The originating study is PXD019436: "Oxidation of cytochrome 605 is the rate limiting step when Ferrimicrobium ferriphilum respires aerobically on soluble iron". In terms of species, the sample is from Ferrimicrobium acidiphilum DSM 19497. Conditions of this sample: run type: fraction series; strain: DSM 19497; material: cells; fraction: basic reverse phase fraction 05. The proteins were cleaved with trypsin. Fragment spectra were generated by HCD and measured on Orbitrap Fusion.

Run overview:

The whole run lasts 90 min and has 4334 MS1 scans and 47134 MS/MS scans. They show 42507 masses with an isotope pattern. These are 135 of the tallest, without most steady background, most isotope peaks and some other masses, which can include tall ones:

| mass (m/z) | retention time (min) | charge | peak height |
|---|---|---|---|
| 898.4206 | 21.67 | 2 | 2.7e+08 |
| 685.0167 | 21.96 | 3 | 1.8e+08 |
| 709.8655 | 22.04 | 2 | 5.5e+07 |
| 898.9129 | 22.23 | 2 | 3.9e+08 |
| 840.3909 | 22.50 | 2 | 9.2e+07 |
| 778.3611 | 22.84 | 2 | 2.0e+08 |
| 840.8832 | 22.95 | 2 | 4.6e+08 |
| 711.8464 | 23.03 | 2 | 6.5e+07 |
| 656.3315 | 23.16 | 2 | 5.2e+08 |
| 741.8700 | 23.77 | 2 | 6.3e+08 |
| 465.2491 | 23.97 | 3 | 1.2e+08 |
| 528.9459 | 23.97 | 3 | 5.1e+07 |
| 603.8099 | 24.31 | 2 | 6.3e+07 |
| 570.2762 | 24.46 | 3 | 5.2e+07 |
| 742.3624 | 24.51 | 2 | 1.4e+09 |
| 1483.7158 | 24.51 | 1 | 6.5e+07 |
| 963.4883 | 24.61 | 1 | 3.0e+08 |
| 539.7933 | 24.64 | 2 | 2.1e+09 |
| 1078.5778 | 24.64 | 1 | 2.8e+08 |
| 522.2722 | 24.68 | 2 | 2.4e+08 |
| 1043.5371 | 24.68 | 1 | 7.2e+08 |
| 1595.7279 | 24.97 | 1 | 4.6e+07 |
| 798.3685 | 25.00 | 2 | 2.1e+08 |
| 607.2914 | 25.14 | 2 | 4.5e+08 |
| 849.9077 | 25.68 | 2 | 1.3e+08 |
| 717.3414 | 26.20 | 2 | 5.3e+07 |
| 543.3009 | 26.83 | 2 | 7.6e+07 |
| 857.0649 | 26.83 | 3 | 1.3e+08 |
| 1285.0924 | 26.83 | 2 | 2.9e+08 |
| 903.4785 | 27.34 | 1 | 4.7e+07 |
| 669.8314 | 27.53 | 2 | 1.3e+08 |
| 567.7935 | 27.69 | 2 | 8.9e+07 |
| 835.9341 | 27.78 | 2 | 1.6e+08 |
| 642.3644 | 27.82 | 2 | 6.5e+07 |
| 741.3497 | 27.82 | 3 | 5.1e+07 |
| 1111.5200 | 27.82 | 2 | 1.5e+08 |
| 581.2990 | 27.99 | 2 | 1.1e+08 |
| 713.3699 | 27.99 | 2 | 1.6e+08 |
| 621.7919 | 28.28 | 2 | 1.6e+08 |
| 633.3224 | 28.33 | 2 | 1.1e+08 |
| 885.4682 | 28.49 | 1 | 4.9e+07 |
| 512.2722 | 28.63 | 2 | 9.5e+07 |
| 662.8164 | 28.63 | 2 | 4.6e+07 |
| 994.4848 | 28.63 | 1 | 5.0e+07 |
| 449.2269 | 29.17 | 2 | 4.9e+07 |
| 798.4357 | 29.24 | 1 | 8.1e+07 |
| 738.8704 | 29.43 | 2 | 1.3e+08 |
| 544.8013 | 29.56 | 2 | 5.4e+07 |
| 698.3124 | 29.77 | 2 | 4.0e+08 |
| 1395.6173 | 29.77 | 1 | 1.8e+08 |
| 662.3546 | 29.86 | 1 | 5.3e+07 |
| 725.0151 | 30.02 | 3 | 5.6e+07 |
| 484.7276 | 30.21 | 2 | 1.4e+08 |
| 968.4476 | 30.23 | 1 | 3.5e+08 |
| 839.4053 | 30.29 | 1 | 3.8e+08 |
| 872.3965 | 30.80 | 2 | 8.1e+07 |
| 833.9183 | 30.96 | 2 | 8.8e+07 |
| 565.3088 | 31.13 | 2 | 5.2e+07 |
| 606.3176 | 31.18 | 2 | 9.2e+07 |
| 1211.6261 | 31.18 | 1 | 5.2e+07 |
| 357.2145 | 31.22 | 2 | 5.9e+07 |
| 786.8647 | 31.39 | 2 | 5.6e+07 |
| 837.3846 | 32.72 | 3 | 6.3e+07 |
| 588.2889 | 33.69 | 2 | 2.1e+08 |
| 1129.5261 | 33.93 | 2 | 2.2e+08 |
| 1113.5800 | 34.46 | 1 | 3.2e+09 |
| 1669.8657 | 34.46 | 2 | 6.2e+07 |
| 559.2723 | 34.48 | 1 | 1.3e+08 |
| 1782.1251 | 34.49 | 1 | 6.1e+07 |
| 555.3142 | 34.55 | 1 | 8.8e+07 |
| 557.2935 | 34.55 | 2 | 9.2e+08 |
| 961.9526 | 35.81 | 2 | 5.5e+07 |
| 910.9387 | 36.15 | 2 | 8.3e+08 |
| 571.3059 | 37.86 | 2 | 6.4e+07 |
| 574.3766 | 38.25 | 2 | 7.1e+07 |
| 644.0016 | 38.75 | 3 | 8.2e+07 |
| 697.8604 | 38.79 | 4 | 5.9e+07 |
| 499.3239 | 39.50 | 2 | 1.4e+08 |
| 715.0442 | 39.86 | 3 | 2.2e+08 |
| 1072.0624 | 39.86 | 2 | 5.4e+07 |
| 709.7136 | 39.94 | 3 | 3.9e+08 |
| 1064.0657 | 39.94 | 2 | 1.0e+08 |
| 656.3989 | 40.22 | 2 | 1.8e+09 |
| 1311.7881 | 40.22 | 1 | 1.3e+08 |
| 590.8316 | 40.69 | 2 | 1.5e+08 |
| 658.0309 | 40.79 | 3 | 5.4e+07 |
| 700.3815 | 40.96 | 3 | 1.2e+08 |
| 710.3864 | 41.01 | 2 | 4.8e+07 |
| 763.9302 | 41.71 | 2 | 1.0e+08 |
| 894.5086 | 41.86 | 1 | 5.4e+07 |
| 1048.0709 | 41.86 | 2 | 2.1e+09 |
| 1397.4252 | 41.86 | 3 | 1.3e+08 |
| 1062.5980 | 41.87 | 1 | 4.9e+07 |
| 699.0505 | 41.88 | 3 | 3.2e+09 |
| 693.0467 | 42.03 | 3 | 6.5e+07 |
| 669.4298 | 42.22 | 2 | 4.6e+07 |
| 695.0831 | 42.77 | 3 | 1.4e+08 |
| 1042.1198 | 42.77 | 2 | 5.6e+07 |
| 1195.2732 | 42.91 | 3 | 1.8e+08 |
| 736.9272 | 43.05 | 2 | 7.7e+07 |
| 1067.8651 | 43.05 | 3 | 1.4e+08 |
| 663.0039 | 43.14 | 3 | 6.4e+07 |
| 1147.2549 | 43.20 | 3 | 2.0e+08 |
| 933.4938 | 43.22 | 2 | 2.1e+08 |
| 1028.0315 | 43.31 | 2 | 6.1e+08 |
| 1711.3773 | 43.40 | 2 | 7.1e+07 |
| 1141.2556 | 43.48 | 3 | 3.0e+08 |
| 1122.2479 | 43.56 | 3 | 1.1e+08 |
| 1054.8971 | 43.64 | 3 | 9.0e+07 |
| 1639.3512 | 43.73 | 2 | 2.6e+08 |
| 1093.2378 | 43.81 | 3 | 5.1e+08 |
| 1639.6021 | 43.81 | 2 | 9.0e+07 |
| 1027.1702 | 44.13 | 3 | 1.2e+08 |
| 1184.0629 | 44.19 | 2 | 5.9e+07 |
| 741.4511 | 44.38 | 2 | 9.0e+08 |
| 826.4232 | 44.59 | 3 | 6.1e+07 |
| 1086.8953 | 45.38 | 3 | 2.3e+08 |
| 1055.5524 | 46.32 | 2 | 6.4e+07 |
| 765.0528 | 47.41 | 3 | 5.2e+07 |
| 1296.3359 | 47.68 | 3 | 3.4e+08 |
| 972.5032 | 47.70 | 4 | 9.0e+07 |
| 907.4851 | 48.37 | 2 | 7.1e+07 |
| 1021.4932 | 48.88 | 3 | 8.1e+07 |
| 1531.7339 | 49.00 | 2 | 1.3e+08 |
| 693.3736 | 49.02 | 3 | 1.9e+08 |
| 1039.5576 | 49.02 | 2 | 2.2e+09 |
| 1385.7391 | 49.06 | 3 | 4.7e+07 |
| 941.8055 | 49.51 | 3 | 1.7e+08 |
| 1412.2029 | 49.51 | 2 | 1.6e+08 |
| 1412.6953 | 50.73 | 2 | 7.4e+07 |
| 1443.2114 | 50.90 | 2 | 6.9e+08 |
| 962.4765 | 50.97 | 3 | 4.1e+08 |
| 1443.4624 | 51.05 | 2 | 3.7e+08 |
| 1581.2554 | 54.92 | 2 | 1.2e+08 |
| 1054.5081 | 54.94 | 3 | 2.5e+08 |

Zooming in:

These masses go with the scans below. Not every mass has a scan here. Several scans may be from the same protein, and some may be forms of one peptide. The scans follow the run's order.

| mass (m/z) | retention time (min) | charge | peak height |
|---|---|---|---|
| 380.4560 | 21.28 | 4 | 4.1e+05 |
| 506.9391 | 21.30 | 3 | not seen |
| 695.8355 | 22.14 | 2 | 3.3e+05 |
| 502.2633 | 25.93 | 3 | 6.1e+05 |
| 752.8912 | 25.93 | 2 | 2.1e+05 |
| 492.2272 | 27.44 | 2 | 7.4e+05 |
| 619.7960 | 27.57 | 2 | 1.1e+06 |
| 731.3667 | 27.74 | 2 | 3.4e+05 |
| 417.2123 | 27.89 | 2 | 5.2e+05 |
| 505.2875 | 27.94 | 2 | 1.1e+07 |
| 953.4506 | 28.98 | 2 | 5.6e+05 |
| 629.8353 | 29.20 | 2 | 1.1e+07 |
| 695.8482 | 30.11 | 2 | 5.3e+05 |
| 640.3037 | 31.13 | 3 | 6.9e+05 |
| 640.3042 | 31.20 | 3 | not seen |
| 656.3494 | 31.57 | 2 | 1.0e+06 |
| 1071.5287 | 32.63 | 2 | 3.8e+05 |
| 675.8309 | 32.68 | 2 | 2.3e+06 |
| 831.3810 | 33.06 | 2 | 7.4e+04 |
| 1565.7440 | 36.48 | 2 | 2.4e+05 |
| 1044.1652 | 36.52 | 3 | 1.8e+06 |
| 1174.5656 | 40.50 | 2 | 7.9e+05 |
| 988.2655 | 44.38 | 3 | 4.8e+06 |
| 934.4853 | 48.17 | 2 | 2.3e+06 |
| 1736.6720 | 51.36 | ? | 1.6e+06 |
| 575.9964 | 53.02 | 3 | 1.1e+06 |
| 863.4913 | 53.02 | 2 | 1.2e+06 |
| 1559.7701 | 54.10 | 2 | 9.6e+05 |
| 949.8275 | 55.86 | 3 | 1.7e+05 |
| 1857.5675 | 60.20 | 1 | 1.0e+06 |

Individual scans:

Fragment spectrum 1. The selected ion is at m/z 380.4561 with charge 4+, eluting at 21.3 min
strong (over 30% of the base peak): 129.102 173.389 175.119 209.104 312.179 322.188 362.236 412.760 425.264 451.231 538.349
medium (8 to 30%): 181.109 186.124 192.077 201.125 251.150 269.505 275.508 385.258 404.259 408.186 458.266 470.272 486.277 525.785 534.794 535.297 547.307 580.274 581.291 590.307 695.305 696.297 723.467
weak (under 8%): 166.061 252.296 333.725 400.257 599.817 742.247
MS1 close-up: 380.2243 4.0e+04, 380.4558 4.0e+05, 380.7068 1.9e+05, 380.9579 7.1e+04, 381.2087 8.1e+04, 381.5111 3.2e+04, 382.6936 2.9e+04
Matched peaks: 175.119 [y1], 181.109 [a2], 186.124 [GK internal], 209.104 [b2], 251.150 [HL internal], 275.508 [y7^3+], 312.179 [y2], 322.188 [b3], 333.725 [y5^2+], 362.236 [y6^2+], 400.257 [TGKL internal], 412.760 [y7^2+], 425.264 [y3], 451.231 [b4], 470.272 [y8^2+], 525.785 [y9-H2O^2+], 534.794 [y9^2+], 535.297 [y9^2+ isotope], 538.349 [y4], 580.274 [b5], 590.307 [y10-H2O^2+], 695.305 [b6], 723.467 [y6]
Call: AHLEEDTGKLIHR
Confidence in the match: 99%
Protein: Aspartyl/glutamyl-tRNA(Asn/Gln) amidotransferase subunit B (gatB, A0A0D8FYL8)

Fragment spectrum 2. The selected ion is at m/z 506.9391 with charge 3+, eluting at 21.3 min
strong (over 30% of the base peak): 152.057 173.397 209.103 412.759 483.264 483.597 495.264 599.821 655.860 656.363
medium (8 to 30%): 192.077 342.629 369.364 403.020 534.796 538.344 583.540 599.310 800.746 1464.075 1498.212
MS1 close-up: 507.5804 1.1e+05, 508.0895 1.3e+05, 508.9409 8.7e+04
The same neutral mass as scan 1, in a different charge state and at about the same time. Recurring here: scan 1's b2, y4, y7^2+ and y9^2+.
Matched peaks: 209.103 [b2], 412.759 [y7^2+], 534.796 [y9^2+], 538.344 [y4], 599.310 [y10^2+], 655.860 [y11^2+], 656.363 [y11^2+ isotope]
Call: AHLEEDTGKLIHR
Confidence in the match: 90%
Protein: Aspartyl/glutamyl-tRNA(Asn/Gln) amidotransferase subunit B (gatB, A0A0D8FYL8)

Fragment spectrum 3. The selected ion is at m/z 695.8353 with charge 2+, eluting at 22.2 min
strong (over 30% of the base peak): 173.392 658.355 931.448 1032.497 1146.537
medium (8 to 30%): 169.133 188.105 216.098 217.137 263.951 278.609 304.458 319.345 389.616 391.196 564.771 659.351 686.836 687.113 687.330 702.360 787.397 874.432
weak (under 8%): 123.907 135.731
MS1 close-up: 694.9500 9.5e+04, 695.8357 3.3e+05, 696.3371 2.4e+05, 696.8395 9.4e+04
Matched peaks: 188.105 [NT-CO internal], 216.098 [NT internal], 217.137 [a2], 391.196 [y3], 564.771 [y11-H2O^2+], 658.355 [y6], 686.836 [p-H2O^2+], 687.330 [p-NH3^2+], 787.397 [y7], 874.432 [y8], 931.448 [y9], 1032.497 [y10], 1146.537 [y11]
Call: LMNTGSEPVASER
Confidence in the match: 99%
Protein: Glycerol kinase (glpK2, A0A0D8FQZ6)

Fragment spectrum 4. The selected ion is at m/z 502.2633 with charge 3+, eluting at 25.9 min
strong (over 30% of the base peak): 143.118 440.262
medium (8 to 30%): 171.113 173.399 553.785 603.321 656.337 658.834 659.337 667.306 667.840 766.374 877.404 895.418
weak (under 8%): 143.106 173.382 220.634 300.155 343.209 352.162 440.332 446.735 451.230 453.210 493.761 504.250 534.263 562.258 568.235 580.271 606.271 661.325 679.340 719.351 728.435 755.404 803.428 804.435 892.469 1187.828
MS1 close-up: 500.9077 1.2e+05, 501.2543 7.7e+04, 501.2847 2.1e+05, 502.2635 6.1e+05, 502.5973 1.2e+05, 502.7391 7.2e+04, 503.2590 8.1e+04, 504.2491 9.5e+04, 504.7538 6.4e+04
Matched peaks: 143.118 [a2], 171.113 [b2], 220.634 [y4^2+], 300.155 [b3], 343.209 [y3], 352.162 [VDH internal], 440.262 [y4], 446.735 [y8^2+], 451.230 [VVDH internal], 453.210 [DHVT internal], 504.250 [y9^2+], 553.785 [y10^2+], 603.321 [y11^2+], 656.337 [y6], 658.834 [y12-H2O^2+], 659.337 [y12-H2O^2+ isotope], 667.840 [y12^2+], 755.404 [y7], 892.469 [y8]
Call: GIEVVDHVTN[+0.9840]PPAR
Confidence in the match: 98%
Protein: DNA topoisomerase 1 (topA, A0A0D8FUM1)

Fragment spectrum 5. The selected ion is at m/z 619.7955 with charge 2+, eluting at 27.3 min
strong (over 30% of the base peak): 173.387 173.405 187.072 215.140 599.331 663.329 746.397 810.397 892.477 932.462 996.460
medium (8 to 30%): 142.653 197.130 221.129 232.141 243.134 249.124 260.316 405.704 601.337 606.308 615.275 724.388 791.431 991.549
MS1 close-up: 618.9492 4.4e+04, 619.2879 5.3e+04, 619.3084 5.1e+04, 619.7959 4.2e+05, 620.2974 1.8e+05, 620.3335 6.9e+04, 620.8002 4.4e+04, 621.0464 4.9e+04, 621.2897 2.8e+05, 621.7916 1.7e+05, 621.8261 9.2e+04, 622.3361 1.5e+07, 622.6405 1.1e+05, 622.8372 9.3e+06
Matched peaks: 187.072 [GE internal], 215.140 [a2], 232.141 [y2], 243.134 [b2], 405.704 [y8^2+], 599.331 [y7-CH4SO], 606.308 [y6], 615.275 [b6-H2O], 663.329 [y7], 746.397 [y8-CH4SO], 810.397 [y8], 932.462 [y10-CH4SO], 996.460 [y10]
Call: EIGEFGGM[+15.9949]AVGR
Confidence in the match: 90%
Protein: enoyl-CoA hydratase (echA82, A0A0D8FW71)

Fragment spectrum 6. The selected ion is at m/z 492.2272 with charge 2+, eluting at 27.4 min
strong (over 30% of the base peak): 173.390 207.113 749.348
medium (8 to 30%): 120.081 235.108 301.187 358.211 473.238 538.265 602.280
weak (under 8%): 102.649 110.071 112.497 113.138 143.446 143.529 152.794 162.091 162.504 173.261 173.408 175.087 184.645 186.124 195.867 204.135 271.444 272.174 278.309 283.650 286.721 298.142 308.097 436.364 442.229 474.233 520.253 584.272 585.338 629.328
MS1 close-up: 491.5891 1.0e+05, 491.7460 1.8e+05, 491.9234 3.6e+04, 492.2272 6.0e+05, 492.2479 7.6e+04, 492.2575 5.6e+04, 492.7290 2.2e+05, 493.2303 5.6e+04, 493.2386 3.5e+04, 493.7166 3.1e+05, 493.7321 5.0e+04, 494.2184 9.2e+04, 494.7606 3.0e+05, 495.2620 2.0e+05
Matched peaks: 120.081 [imm F], 186.124 [y2-H2O], 204.135 [y2], 207.113 [a2], 235.108 [b2], 301.187 [y3], 358.211 [y4], 473.238 [y5], 584.272 [y6-H2O], 602.280 [y6], 749.348 [y7]
Call: SFFEN[+0.9840]GPGK
Confidence in the match: 99%
Protein: enoyl-CoA hydratase (echA82, A0A0D8FW71)

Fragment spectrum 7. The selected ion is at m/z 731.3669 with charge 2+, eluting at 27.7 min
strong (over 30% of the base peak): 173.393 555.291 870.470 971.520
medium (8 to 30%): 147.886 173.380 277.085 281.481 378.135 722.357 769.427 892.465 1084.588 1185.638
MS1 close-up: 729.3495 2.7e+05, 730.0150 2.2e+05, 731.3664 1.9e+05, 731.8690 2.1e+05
Matched peaks: 277.085 [b2], 378.135 [b3], 555.291 [y5], 722.357 [p-H2O^2+], 769.427 [y7], 870.470 [y8], 971.520 [y9], 1084.588 [y10], 1185.638 [y11]
Call: M[+15.9949]ETITTTIPAPDR
Confidence in the match: 99%
Protein: Uncharacterized protein (FEAC_28840, A0A0D8FQH0)

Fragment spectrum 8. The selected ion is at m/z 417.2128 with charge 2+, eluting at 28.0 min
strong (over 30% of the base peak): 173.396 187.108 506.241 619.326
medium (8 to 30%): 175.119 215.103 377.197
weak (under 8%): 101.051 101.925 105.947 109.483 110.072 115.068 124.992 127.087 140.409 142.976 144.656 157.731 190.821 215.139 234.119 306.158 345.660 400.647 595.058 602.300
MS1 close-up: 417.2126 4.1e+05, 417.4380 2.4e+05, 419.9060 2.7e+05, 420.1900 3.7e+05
Matched peaks: 175.119 [y1], 187.108 [a2], 215.103 [b2], 306.158 [y2], 377.197 [y3], 506.241 [y4], 602.300 [y5-NH3], 619.326 [y5]
Call: DVLEAMR
Confidence in the match: 99%
Protein: Glycerol kinase (glpK2, A0A0D8FQZ6)

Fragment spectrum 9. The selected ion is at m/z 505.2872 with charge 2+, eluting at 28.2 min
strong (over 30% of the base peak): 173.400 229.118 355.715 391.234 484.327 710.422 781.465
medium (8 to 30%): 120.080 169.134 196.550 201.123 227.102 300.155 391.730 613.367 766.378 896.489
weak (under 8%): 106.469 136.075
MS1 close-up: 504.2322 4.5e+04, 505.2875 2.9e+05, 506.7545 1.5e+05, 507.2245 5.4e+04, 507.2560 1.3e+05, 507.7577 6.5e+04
Matched peaks: 201.123 [a2], 227.102 [PE internal], 229.118 [b2], 300.155 [b3], 355.715 [y6^2+], 391.234 [y7^2+], 484.327 [y4], 613.367 [y5], 710.422 [y6], 781.465 [y7], 896.489 [y8]
Call: LDAPEPVLR
Confidence in the match: 99%
Protein: Putative xanthine dehydrogenase subunit A (pucA, A0A0D8FWN5)

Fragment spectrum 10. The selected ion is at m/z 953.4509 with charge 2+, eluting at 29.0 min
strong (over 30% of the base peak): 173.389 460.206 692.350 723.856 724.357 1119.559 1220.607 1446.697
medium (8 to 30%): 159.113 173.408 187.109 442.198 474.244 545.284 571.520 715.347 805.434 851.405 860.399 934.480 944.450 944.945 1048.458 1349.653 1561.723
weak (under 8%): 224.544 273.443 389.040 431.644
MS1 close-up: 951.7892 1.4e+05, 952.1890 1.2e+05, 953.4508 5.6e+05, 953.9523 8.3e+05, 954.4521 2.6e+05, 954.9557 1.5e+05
Matched peaks: 159.113 [a2], 187.109 [b2], 442.198 [b5-H2O], 460.206 [b5], 474.244 [y4], 545.284 [y5], 692.350 [y6], 715.347 [y13-NH3^2+], 723.856 [y13^2+], 724.357 [y13^2+ isotope], 805.434 [y7], 851.405 [y16-H2O^2+], 860.399 [y16^2+], 934.480 [y8], 944.450 [p-H2O^2+], 944.945 [p-NH3^2+], 1119.559 [y10], 1220.607 [y11], 1349.653 [y12], 1446.697 [y13], 1561.723 [y14]
Call: SVGTDPETGQEIFAQNGR
Confidence in the match: 99%
Protein: DNA topoisomerase 1 (topA, A0A0D8FUM1)

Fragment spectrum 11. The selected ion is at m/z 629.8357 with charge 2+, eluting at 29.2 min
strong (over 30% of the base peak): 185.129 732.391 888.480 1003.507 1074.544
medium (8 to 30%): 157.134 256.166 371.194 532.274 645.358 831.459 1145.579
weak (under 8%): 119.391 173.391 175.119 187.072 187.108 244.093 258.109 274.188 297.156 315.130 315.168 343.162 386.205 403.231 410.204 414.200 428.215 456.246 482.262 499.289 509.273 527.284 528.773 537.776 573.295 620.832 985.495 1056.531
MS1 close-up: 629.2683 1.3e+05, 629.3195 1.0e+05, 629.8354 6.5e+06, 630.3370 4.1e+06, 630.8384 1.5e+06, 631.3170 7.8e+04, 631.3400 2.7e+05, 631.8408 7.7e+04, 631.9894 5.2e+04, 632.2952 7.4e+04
Matched peaks: 157.134 [a2], 175.119 [y1], 185.129 [b2], 187.072 [AD internal], 187.108 [VS internal], 244.093 [ADG internal], 256.166 [b3], 258.109 [AAD internal], 274.188 [y2], 315.130 [AADG internal], 343.162 [ADGV internal], 371.194 [b4], 386.205 [y3-NH3], 403.231 [y3], 410.204 [b5-H2O], 428.215 [b5], 499.289 [a6], 509.273 [b6-H2O], 527.284 [b6], 528.773 [y10-H2O^2+], 532.274 [y4], 537.776 [y10^2+], 573.295 [y11^2+], 620.832 [p-H2O^2+], 645.358 [y5], 732.391 [y6], 831.459 [y7], 888.480 [y8], 985.495 [b10], 1003.507 [y9], 1056.531 [y10-H2O], 1074.544 [y10], 1145.579 [y11]
Call: LAADGVSIEEVR
Confidence in the match: 99%
Protein: Putative xanthine dehydrogenase subunit A (pucA, A0A0D8FWN5)

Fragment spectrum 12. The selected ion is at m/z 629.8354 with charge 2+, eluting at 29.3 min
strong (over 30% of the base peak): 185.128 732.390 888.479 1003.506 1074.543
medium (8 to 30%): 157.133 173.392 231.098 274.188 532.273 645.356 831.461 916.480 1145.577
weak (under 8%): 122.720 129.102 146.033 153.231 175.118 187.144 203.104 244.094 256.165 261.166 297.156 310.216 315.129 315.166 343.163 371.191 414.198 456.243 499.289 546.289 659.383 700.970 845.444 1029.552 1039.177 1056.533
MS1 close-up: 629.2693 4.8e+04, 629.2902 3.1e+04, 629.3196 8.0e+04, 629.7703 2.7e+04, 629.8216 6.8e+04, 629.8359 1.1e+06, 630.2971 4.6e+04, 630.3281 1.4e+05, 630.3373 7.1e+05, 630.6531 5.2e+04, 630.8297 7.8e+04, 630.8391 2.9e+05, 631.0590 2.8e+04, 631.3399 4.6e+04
The same precursor as scan 11 and at about the same time. The peaks in common include that scan's y4, y5, y6, y7, y8, y9, y10 and y11.
Matched peaks: 157.133 [a2], 175.118 [y1], 185.128 [b2], 244.094 [ADG internal], 256.165 [b3], 274.188 [y2], 315.129 [AADG internal], 343.163 [ADGV internal], 371.191 [b4], 532.273 [y4], 645.356 [y5], 732.390 [y6], 831.461 [y7], 888.479 [y8], 1003.506 [y9], 1056.533 [y10-H2O], 1074.543 [y10], 1145.577 [y11]
Call: LAADGVSIEEVR
Confidence in the match: 99%
Protein: Putative xanthine dehydrogenase subunit A (pucA, A0A0D8FWN5)

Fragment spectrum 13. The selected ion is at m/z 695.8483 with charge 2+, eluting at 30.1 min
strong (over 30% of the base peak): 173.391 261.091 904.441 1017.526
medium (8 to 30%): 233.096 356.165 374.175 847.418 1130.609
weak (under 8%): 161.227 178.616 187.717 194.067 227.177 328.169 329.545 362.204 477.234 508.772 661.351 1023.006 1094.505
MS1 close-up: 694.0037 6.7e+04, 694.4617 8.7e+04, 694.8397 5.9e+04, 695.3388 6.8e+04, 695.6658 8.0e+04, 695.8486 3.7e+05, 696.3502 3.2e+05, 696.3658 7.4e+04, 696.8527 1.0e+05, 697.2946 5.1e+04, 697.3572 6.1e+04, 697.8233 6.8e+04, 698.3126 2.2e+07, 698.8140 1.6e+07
Matched peaks: 227.177 [IL internal], 233.096 [a2], 261.091 [b2], 356.165 [b3-H2O], 362.204 [y3], 374.175 [b3], 477.234 [y4], 661.351 [y6], 847.418 [y8], 904.441 [y9], 1017.526 [y10], 1130.609 [y11]
Call: EMILGGQ[+0.9840]AIDSQK
Confidence in the match: 95%
Protein: enoyl-CoA hydratase (echA82, A0A0D8FW71)

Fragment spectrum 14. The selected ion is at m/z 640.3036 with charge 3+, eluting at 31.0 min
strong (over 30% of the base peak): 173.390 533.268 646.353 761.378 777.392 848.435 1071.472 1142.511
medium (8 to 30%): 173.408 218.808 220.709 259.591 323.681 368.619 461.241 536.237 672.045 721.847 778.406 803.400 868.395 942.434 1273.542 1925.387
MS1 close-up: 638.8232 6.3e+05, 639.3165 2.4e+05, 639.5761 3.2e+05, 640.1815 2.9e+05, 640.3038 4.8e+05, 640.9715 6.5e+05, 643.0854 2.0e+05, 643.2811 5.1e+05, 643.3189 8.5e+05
Matched peaks: 323.681 [y5^2+], 533.268 [y4], 536.237 [b9^2+], 646.353 [y5], 777.392 [y6], 848.435 [y7], 868.395 [b7-NH3], 942.434 [b8], 1071.472 [b9], 1142.511 [b10], 1273.542 [b11]
Call: QVHLYEDGEAMIQQ[+0.9840]TR
Confidence in the match: 50%
Could also be: QVHLYEDGEAMIQ[+0.9840]QTR [40%]
The doubt is over which residue is modified.
Protein: Aspartyl/glutamyl-tRNA(Asn/Gln) amidotransferase subunit B (gatB, A0A0D8FYL8)

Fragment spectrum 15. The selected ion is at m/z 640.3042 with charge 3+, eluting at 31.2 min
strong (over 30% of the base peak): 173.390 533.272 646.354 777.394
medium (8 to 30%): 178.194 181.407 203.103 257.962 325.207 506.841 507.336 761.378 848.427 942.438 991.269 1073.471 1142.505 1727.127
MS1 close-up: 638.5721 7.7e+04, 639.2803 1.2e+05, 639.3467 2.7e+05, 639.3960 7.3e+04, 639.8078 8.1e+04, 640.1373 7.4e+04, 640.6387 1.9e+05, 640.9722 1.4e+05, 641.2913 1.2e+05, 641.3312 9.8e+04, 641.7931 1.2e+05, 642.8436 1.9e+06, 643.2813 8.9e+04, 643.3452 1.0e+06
Matched peaks: 533.272 [y4], 646.354 [y5], 777.394 [y6], 848.427 [y7], 942.438 [b8], 1142.505 [b10]
Call: QVHLYEDGEAMIQ[+0.9840]QTR
Confidence in the match: 45%
Could also be: QVHLYEDGEAMIQQ[+0.9840]TR [40%]
The doubt is over which residue is modified.
Protein: Aspartyl/glutamyl-tRNA(Asn/Gln) amidotransferase subunit B (gatB, A0A0D8FYL8)

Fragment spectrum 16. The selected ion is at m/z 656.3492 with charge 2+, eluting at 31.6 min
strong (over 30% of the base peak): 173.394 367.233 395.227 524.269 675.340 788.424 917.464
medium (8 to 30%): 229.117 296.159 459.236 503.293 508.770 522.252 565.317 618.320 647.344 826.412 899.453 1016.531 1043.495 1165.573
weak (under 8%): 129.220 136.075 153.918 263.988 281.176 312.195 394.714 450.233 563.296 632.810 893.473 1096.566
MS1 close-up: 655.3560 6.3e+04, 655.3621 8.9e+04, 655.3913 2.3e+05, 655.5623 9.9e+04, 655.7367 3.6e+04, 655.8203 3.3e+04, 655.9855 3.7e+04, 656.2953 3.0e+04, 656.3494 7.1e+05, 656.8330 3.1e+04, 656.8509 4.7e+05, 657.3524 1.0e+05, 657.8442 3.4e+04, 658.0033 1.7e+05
Matched peaks: 229.117 [VE internal], 296.159 [b3], 367.233 [a4], 394.714 [y7^2+], 395.227 [b4], 450.233 [y8-H2O^2+], 459.236 [y8^2+], 503.293 [y4], 508.770 [y9^2+], 524.269 [b5], 565.317 [y10^2+], 618.320 [y5], 647.344 [p-H2O^2+], 675.340 [y6], 788.424 [y7], 899.453 [y8-H2O], 917.464 [y8], 1016.531 [y9], 1165.573 [b11]
Call: [-17.0265]-QALVELGDEARK
Confidence in the match: 99%
Protein: Aspartyl/glutamyl-tRNA(Asn/Gln) amidotransferase subunit B (gatB, A0A0D8FYL8)

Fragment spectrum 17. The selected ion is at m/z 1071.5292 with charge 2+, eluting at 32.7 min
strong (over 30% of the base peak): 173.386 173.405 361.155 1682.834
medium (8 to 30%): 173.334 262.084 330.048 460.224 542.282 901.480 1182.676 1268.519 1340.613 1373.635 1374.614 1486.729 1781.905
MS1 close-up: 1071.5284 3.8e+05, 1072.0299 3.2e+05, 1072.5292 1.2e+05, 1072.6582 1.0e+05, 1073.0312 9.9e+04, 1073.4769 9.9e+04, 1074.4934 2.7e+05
Matched peaks: 262.084 [b2], 361.155 [b3], 460.224 [b4], 901.480 [y8], 1373.635 [y12], 1486.729 [y13], 1682.834 [y15], 1781.905 [y16]
Call: M[+15.9949]NVVPVINENDAVANEEIR
Confidence in the match: 90%
Protein: Glutamate 5-kinase (proB, A0A0D8FYY1)

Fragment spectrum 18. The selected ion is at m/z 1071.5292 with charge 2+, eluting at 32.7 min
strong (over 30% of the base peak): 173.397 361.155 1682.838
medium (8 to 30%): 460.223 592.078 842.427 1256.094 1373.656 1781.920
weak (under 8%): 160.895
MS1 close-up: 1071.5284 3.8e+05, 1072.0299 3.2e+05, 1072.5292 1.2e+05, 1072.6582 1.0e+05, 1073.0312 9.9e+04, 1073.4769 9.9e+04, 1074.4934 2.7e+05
Same precursor as scan 17 and at about the same time. Recurring here: that scan's b3, b4, y15 and y16.
Matched peaks: 361.155 [b3], 460.223 [b4], 1682.838 [y15], 1781.920 [y16]
Call: M[+15.9949]NVVPVINENDAVANEEIR
Confidence in the match: 60%
Protein: Glutamate 5-kinase (proB, A0A0D8FYY1), if the peptide is right

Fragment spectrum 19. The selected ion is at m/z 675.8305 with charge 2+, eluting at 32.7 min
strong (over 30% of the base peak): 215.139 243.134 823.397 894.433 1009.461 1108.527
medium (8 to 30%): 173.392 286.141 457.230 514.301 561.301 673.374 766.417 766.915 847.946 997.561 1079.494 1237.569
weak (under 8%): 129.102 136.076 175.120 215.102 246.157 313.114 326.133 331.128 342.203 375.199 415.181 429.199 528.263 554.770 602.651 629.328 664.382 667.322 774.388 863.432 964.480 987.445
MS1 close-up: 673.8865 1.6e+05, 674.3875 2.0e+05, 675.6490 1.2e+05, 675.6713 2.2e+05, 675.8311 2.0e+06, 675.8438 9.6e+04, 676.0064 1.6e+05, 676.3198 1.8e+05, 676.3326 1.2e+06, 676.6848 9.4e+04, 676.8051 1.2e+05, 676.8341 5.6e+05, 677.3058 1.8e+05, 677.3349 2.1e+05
Matched peaks: 175.120 [y1], 215.102 [VD internal], 215.139 [a2], 243.134 [b2], 246.157 [y2], 286.141 [VDA internal], 342.203 [b3], 375.199 [y3], 415.181 [EVDA internal], 457.230 [b4], 528.263 [b5], 554.770 [y10^2+], 561.301 [y5], 667.322 [p-NH3^2+], 823.397 [y7], 894.433 [y8], 1009.461 [y9], 1108.527 [y10], 1237.569 [y11]
Call: LEVDAFDSVEAR
Confidence in the match: 99%
Protein: Glutamate 5-kinase (proB, A0A0D8FYY1)

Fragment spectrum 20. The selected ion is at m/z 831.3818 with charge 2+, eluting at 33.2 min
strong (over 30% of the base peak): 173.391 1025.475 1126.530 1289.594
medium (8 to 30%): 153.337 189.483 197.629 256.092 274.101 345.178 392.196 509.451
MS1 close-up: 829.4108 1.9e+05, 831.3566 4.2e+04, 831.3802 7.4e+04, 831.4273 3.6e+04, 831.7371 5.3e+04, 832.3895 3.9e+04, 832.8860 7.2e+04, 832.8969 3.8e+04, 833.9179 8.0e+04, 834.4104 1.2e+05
Matched peaks: 256.092 [b3-H2O], 274.101 [b3], 1025.475 [y9], 1126.530 [y10], 1289.594 [y11]
Call: DTGVYTFEVDTDATK
Confidence in the match: 90%
Protein: Large ribosomal subunit protein uL23 (rplW, A0A0D8FXM9)

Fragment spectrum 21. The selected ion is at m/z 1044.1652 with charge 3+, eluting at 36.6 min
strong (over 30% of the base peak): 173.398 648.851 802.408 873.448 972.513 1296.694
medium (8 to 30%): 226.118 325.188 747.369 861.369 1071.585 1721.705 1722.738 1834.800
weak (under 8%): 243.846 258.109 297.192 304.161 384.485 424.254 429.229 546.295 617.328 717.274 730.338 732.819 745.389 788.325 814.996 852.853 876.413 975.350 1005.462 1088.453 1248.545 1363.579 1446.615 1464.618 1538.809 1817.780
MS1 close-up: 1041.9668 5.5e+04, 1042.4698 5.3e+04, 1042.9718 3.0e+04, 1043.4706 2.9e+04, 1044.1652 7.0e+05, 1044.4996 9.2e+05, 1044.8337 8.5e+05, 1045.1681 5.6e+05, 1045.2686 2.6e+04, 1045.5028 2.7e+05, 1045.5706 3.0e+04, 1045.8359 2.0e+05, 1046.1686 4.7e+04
Matched peaks: 226.118 [PQ internal], 258.109 [QE internal], 304.161 [y2], 325.188 [PQV internal], 424.254 [PQVV internal], 546.295 [y4], 617.328 [y5], 648.851 [y12^2+], 730.338 [b6-NH3], 745.389 [y6], 747.369 [b6], 802.408 [y7], 873.448 [y8], 876.413 [b7], 972.513 [y9], 1005.462 [b8], 1071.585 [y10], 1248.545 [b10], 1296.694 [y12], 1363.579 [b11], 1446.615 [b12-H2O], 1464.618 [b12], 1538.809 [y14], 1721.705 [b14], 1817.780 [b15-NH3], 1834.800 [b15]
Call: IYQENVEENEDTQELPQVVAGQALEER
Confidence in the match: 99%
Protein: DNA topoisomerase 1 (topA, A0A0D8FUM1)

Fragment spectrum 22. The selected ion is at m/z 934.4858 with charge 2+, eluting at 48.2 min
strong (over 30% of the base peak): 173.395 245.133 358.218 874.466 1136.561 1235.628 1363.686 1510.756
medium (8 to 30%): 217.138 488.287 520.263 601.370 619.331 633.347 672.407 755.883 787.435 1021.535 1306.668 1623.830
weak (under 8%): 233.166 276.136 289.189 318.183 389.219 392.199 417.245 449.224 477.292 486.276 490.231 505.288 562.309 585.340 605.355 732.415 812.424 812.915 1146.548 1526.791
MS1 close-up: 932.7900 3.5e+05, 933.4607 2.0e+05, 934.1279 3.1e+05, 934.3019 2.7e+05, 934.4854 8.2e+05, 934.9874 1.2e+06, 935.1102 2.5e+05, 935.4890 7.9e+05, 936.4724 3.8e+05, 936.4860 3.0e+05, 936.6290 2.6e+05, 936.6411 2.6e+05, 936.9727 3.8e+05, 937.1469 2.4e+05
Matched peaks: 217.138 [a2], 245.133 [b2], 276.136 [FGA internal], 289.189 [y3], 318.183 [IFG internal], 358.218 [b3], 389.219 [IFGA internal], 417.245 [y4], 477.292 [a4], 488.287 [y5], 505.288 [b4], 562.309 [b5], 601.370 [y6], 633.347 [b6], 672.407 [y7], 732.415 [b7], 755.883 [y15^2+], 787.435 [y8], 812.424 [y16^2+], 874.466 [y9], 1021.535 [y10], 1136.561 [y11], 1235.628 [y12], 1306.668 [y13], 1363.686 [y14], 1510.756 [y15], 1623.830 [y16]
Call: MLIFGAVDFSDALAQAAK
Confidence in the match: 99%
Protein: Putative xanthine dehydrogenase subunit A (pucA, A0A0D8FWN5)

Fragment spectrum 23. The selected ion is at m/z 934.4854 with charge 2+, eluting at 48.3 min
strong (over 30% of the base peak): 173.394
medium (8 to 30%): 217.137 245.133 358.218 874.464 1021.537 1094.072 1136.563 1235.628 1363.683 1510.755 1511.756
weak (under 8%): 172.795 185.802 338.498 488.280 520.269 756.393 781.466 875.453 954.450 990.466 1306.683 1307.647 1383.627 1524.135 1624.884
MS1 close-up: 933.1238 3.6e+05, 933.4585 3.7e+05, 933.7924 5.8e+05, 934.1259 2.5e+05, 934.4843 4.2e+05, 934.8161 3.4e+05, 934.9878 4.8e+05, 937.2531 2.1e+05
Same precursor as scan 22 and at about the same time. Shared peaks include that scan's y5, y9, y10, y11, y12, y13, y14 and y15.
Matched peaks: 217.137 [a2], 245.133 [b2], 358.218 [b3], 488.280 [y5], 874.464 [y9], 1021.537 [y10], 1136.563 [y11], 1235.628 [y12], 1306.683 [y13], 1363.683 [y14], 1510.755 [y15], 1511.756 [y15 isotope]
Call: MLIFGAVDFSDALAQAAK
Confidence in the match: 99%
Protein: Putative xanthine dehydrogenase subunit A (pucA, A0A0D8FWN5)

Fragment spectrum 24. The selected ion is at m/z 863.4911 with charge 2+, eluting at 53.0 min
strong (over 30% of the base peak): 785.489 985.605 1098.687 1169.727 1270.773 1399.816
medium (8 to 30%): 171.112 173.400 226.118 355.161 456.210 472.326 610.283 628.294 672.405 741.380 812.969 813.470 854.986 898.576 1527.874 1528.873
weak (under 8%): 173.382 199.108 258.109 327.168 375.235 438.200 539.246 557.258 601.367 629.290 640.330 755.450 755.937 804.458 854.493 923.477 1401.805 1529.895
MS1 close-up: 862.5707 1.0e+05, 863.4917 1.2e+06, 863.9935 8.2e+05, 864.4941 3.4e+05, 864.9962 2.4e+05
Matched peaks: 171.112 [a2], 199.108 [b2], 226.118 [PQ internal], 258.109 [QE internal], 327.168 [b3], 355.161 [PQE internal], 438.200 [b4-H2O], 456.210 [b4], 472.326 [y4], 539.246 [b5-H2O], 557.258 [b5], 601.367 [y5], 610.283 [b6-H2O], 628.294 [b6], 640.330 [PQETAI internal], 672.405 [y6], 741.380 [b7], 785.489 [y7], 804.458 [y15-NH3^2+], 812.969 [y15^2+], 813.470 [y15^2+ isotope], 854.493 [p-H2O^2+], 854.986 [p-NH3^2+], 898.576 [y8], 923.477 [b9-H2O], 985.605 [y9], 1098.687 [y10], 1169.727 [y11], 1270.773 [y12], 1399.816 [y13], 1527.874 [y14], 1528.873 [y14 isotope]
Call: TPQETAISILAEIIAR
Confidence in the match: 99%
Protein: Putative xanthine dehydrogenase subunit A (pucA, A0A0D8FWN5)

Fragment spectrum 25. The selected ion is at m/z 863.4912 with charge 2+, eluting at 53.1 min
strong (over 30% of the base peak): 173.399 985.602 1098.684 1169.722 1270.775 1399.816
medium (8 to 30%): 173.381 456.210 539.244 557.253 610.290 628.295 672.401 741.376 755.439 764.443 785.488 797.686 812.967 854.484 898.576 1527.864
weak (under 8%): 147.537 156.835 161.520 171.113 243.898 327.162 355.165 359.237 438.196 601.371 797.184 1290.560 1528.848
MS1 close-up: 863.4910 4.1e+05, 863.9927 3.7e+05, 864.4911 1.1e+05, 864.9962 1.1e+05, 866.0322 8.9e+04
Same precursor as scan 24 and at about the same time. Shared peaks include scan 24's y8, y9, y10, y11, y12, y13, y14 and y15^2+.
Matched peaks: 171.113 [a2], 327.162 [b3], 359.237 [y3], 438.196 [b4-H2O], 456.210 [b4], 539.244 [b5-H2O], 557.253 [b5], 601.371 [y5], 610.290 [b6-H2O], 628.295 [b6], 672.401 [y6], 741.376 [b7], 755.439 [y14-H2O^2+], 764.443 [y14^2+], 785.488 [y7], 812.967 [y15^2+], 854.484 [p-H2O^2+], 898.576 [y8], 985.602 [y9], 1098.684 [y10], 1169.722 [y11], 1270.775 [y12], 1399.816 [y13], 1527.864 [y14]
Call: TPQETAISILAEIIAR
Confidence in the match: 99%
Protein: Putative xanthine dehydrogenase subunit A (pucA, A0A0D8FWN5)

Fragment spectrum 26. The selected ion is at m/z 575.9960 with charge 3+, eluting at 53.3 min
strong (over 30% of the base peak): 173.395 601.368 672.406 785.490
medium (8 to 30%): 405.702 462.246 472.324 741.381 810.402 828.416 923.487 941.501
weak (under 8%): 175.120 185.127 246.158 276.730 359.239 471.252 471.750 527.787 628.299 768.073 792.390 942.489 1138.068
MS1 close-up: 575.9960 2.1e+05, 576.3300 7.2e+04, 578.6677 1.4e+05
Same neutral mass as scan 24, at another charge and at about the same time. The peaks in common include that scan's b6, b7, y4, y5, y6 and y7.
Matched peaks: 175.120 [y1], 246.158 [y2], 359.239 [y3], 472.324 [y4], 601.368 [y5], 628.299 [b6], 672.406 [y6], 741.381 [b7], 785.490 [y7], 810.402 [b8-H2O], 828.416 [b8], 923.487 [b9-H2O], 941.501 [b9]
Call: TPQETAISILAEIIAR
Confidence in the match: 99%
Protein: Putative xanthine dehydrogenase subunit A (pucA, A0A0D8FWN5)

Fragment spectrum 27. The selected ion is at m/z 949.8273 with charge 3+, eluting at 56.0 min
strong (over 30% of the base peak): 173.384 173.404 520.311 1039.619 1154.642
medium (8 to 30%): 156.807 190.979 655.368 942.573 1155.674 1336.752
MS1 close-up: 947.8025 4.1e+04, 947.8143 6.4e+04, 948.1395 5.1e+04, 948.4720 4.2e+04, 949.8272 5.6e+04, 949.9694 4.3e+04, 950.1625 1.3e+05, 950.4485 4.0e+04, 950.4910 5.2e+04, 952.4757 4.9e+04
Matched peaks: 520.311 [y11^2+], 655.368 [b6], 942.573 [y10], 1039.619 [y11], 1154.642 [y12]
Call: GLLEELWTYANAM[+15.9949]ALDPPAAVVLTGSK as its M+1 isotope
Confidence in the match: 45%
Could also be: GLLEELW[+15.9949]TYANAMALDPPAAVVLTGSK as its M+1 isotope [15%]
The doubt is over which residue is modified.
Protein: enoyl-CoA hydratase (echA82, A0A0D8FW71), if the peptide is right

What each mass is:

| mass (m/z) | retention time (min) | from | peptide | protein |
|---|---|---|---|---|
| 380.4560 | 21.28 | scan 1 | AHLEEDTGKLIHR | gatB |
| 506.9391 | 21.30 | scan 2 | AHLEEDTGKLIHR | gatB |
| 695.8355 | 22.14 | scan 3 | LMNTGSEPVASER | glpK2 |
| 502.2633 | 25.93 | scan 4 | GIEVVDHVTN[+0.9840]PPAR | topA |
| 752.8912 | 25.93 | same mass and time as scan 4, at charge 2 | GIEVVDHVTN[+0.9840]PPAR | topA |
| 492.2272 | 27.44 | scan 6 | SFFEN[+0.9840]GPGK | echA82 |
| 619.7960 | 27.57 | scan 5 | EIGEFGGM[+15.9949]AVGR | echA82 |
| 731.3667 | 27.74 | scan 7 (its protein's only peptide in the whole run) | M[+15.9949]ETITTTIPAPDR | Uncharacterized protein (A0A0D8FQH0) (rests on one peptide) |
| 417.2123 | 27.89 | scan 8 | DVLEAMR | glpK2 |
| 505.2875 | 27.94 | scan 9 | LDAPEPVLR | pucA |
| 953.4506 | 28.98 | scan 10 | SVGTDPETGQEIFAQNGR | topA |
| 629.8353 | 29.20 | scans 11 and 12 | LAADGVSIEEVR | pucA |
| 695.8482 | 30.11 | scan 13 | EMILGGQ[+0.9840]AIDSQK | echA82 |
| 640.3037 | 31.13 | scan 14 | QVHLYEDGEAMIQQ[+0.9840]TR (site uncertain) | gatB |
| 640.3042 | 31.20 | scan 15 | QVHLYEDGEAMIQ[+0.9840]QTR (site uncertain) | gatB |
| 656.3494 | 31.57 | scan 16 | [-17.0265]-QALVELGDEARK | gatB |
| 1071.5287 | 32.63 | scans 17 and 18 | M[+15.9949]NVVPVINENDAVANEEIR | proB |
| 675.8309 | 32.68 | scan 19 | LEVDAFDSVEAR | proB |
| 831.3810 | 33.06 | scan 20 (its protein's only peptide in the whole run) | DTGVYTFEVDTDATK | rplW (rests on one peptide) |
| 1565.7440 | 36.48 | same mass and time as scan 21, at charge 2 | IYQENVEENEDTQELPQVVAGQALEER | topA |
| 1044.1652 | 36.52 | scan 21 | IYQENVEENEDTQELPQVVAGQALEER | topA |
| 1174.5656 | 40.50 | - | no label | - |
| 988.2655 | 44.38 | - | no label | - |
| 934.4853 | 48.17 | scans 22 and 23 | MLIFGAVDFSDALAQAAK | pucA |
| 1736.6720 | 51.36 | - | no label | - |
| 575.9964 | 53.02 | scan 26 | TPQETAISILAEIIAR | pucA |
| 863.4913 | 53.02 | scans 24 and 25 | TPQETAISILAEIIAR | pucA |
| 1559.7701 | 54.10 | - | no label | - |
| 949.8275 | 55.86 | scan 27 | GLLEELWTYANAM[+15.9949]ALDPPAAVVLTGSK as its M+1 isotope (only a guess) | echA82, if the peptide is right |
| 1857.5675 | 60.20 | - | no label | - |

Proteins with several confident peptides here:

- Scans 1, 2, 14, 15 and 16: 3 peptides of Aspartyl/glutamyl-tRNA(Asn/Gln) amidotransferase subunit B (gatB, A0A0D8FYL8). These scans cover residues 127-139, 245-260 and 473-484 of its 487 residues.
- Scans 3 and 8: 2 peptides of Glycerol kinase (glpK2, A0A0D8FQZ6). These scans cover residues 270-282 and 388-394 of its 497 residues.
- Scans 4, 10 and 21: 3 peptides of DNA topoisomerase 1 (topA, A0A0D8FUM1). These scans cover residues 462-502 and 737-754 of its 862 residues.
- Scans 5, 6 and 13: 3 peptides of enoyl-CoA hydratase (echA82, A0A0D8FW71). These scans cover residues 64-75, 155-167 and 243-251 of its 257 residues. Scan 27 may belong here too.
- Scans 9, 11, 12, 22, 23, 24, 25 and 26: 4 peptides of Putative xanthine dehydrogenase subunit A (pucA, A0A0D8FWN5). These scans cover residues 67-75, 231-248, 338-349 and 364-379 of its 403 residues.
- Scans 17 and 19: 2 peptides of Glutamate 5-kinase (proB, A0A0D8FYY1). These scans cover residues 125-143 and 189-200 of its 363 residues. Scan 18 may belong here too.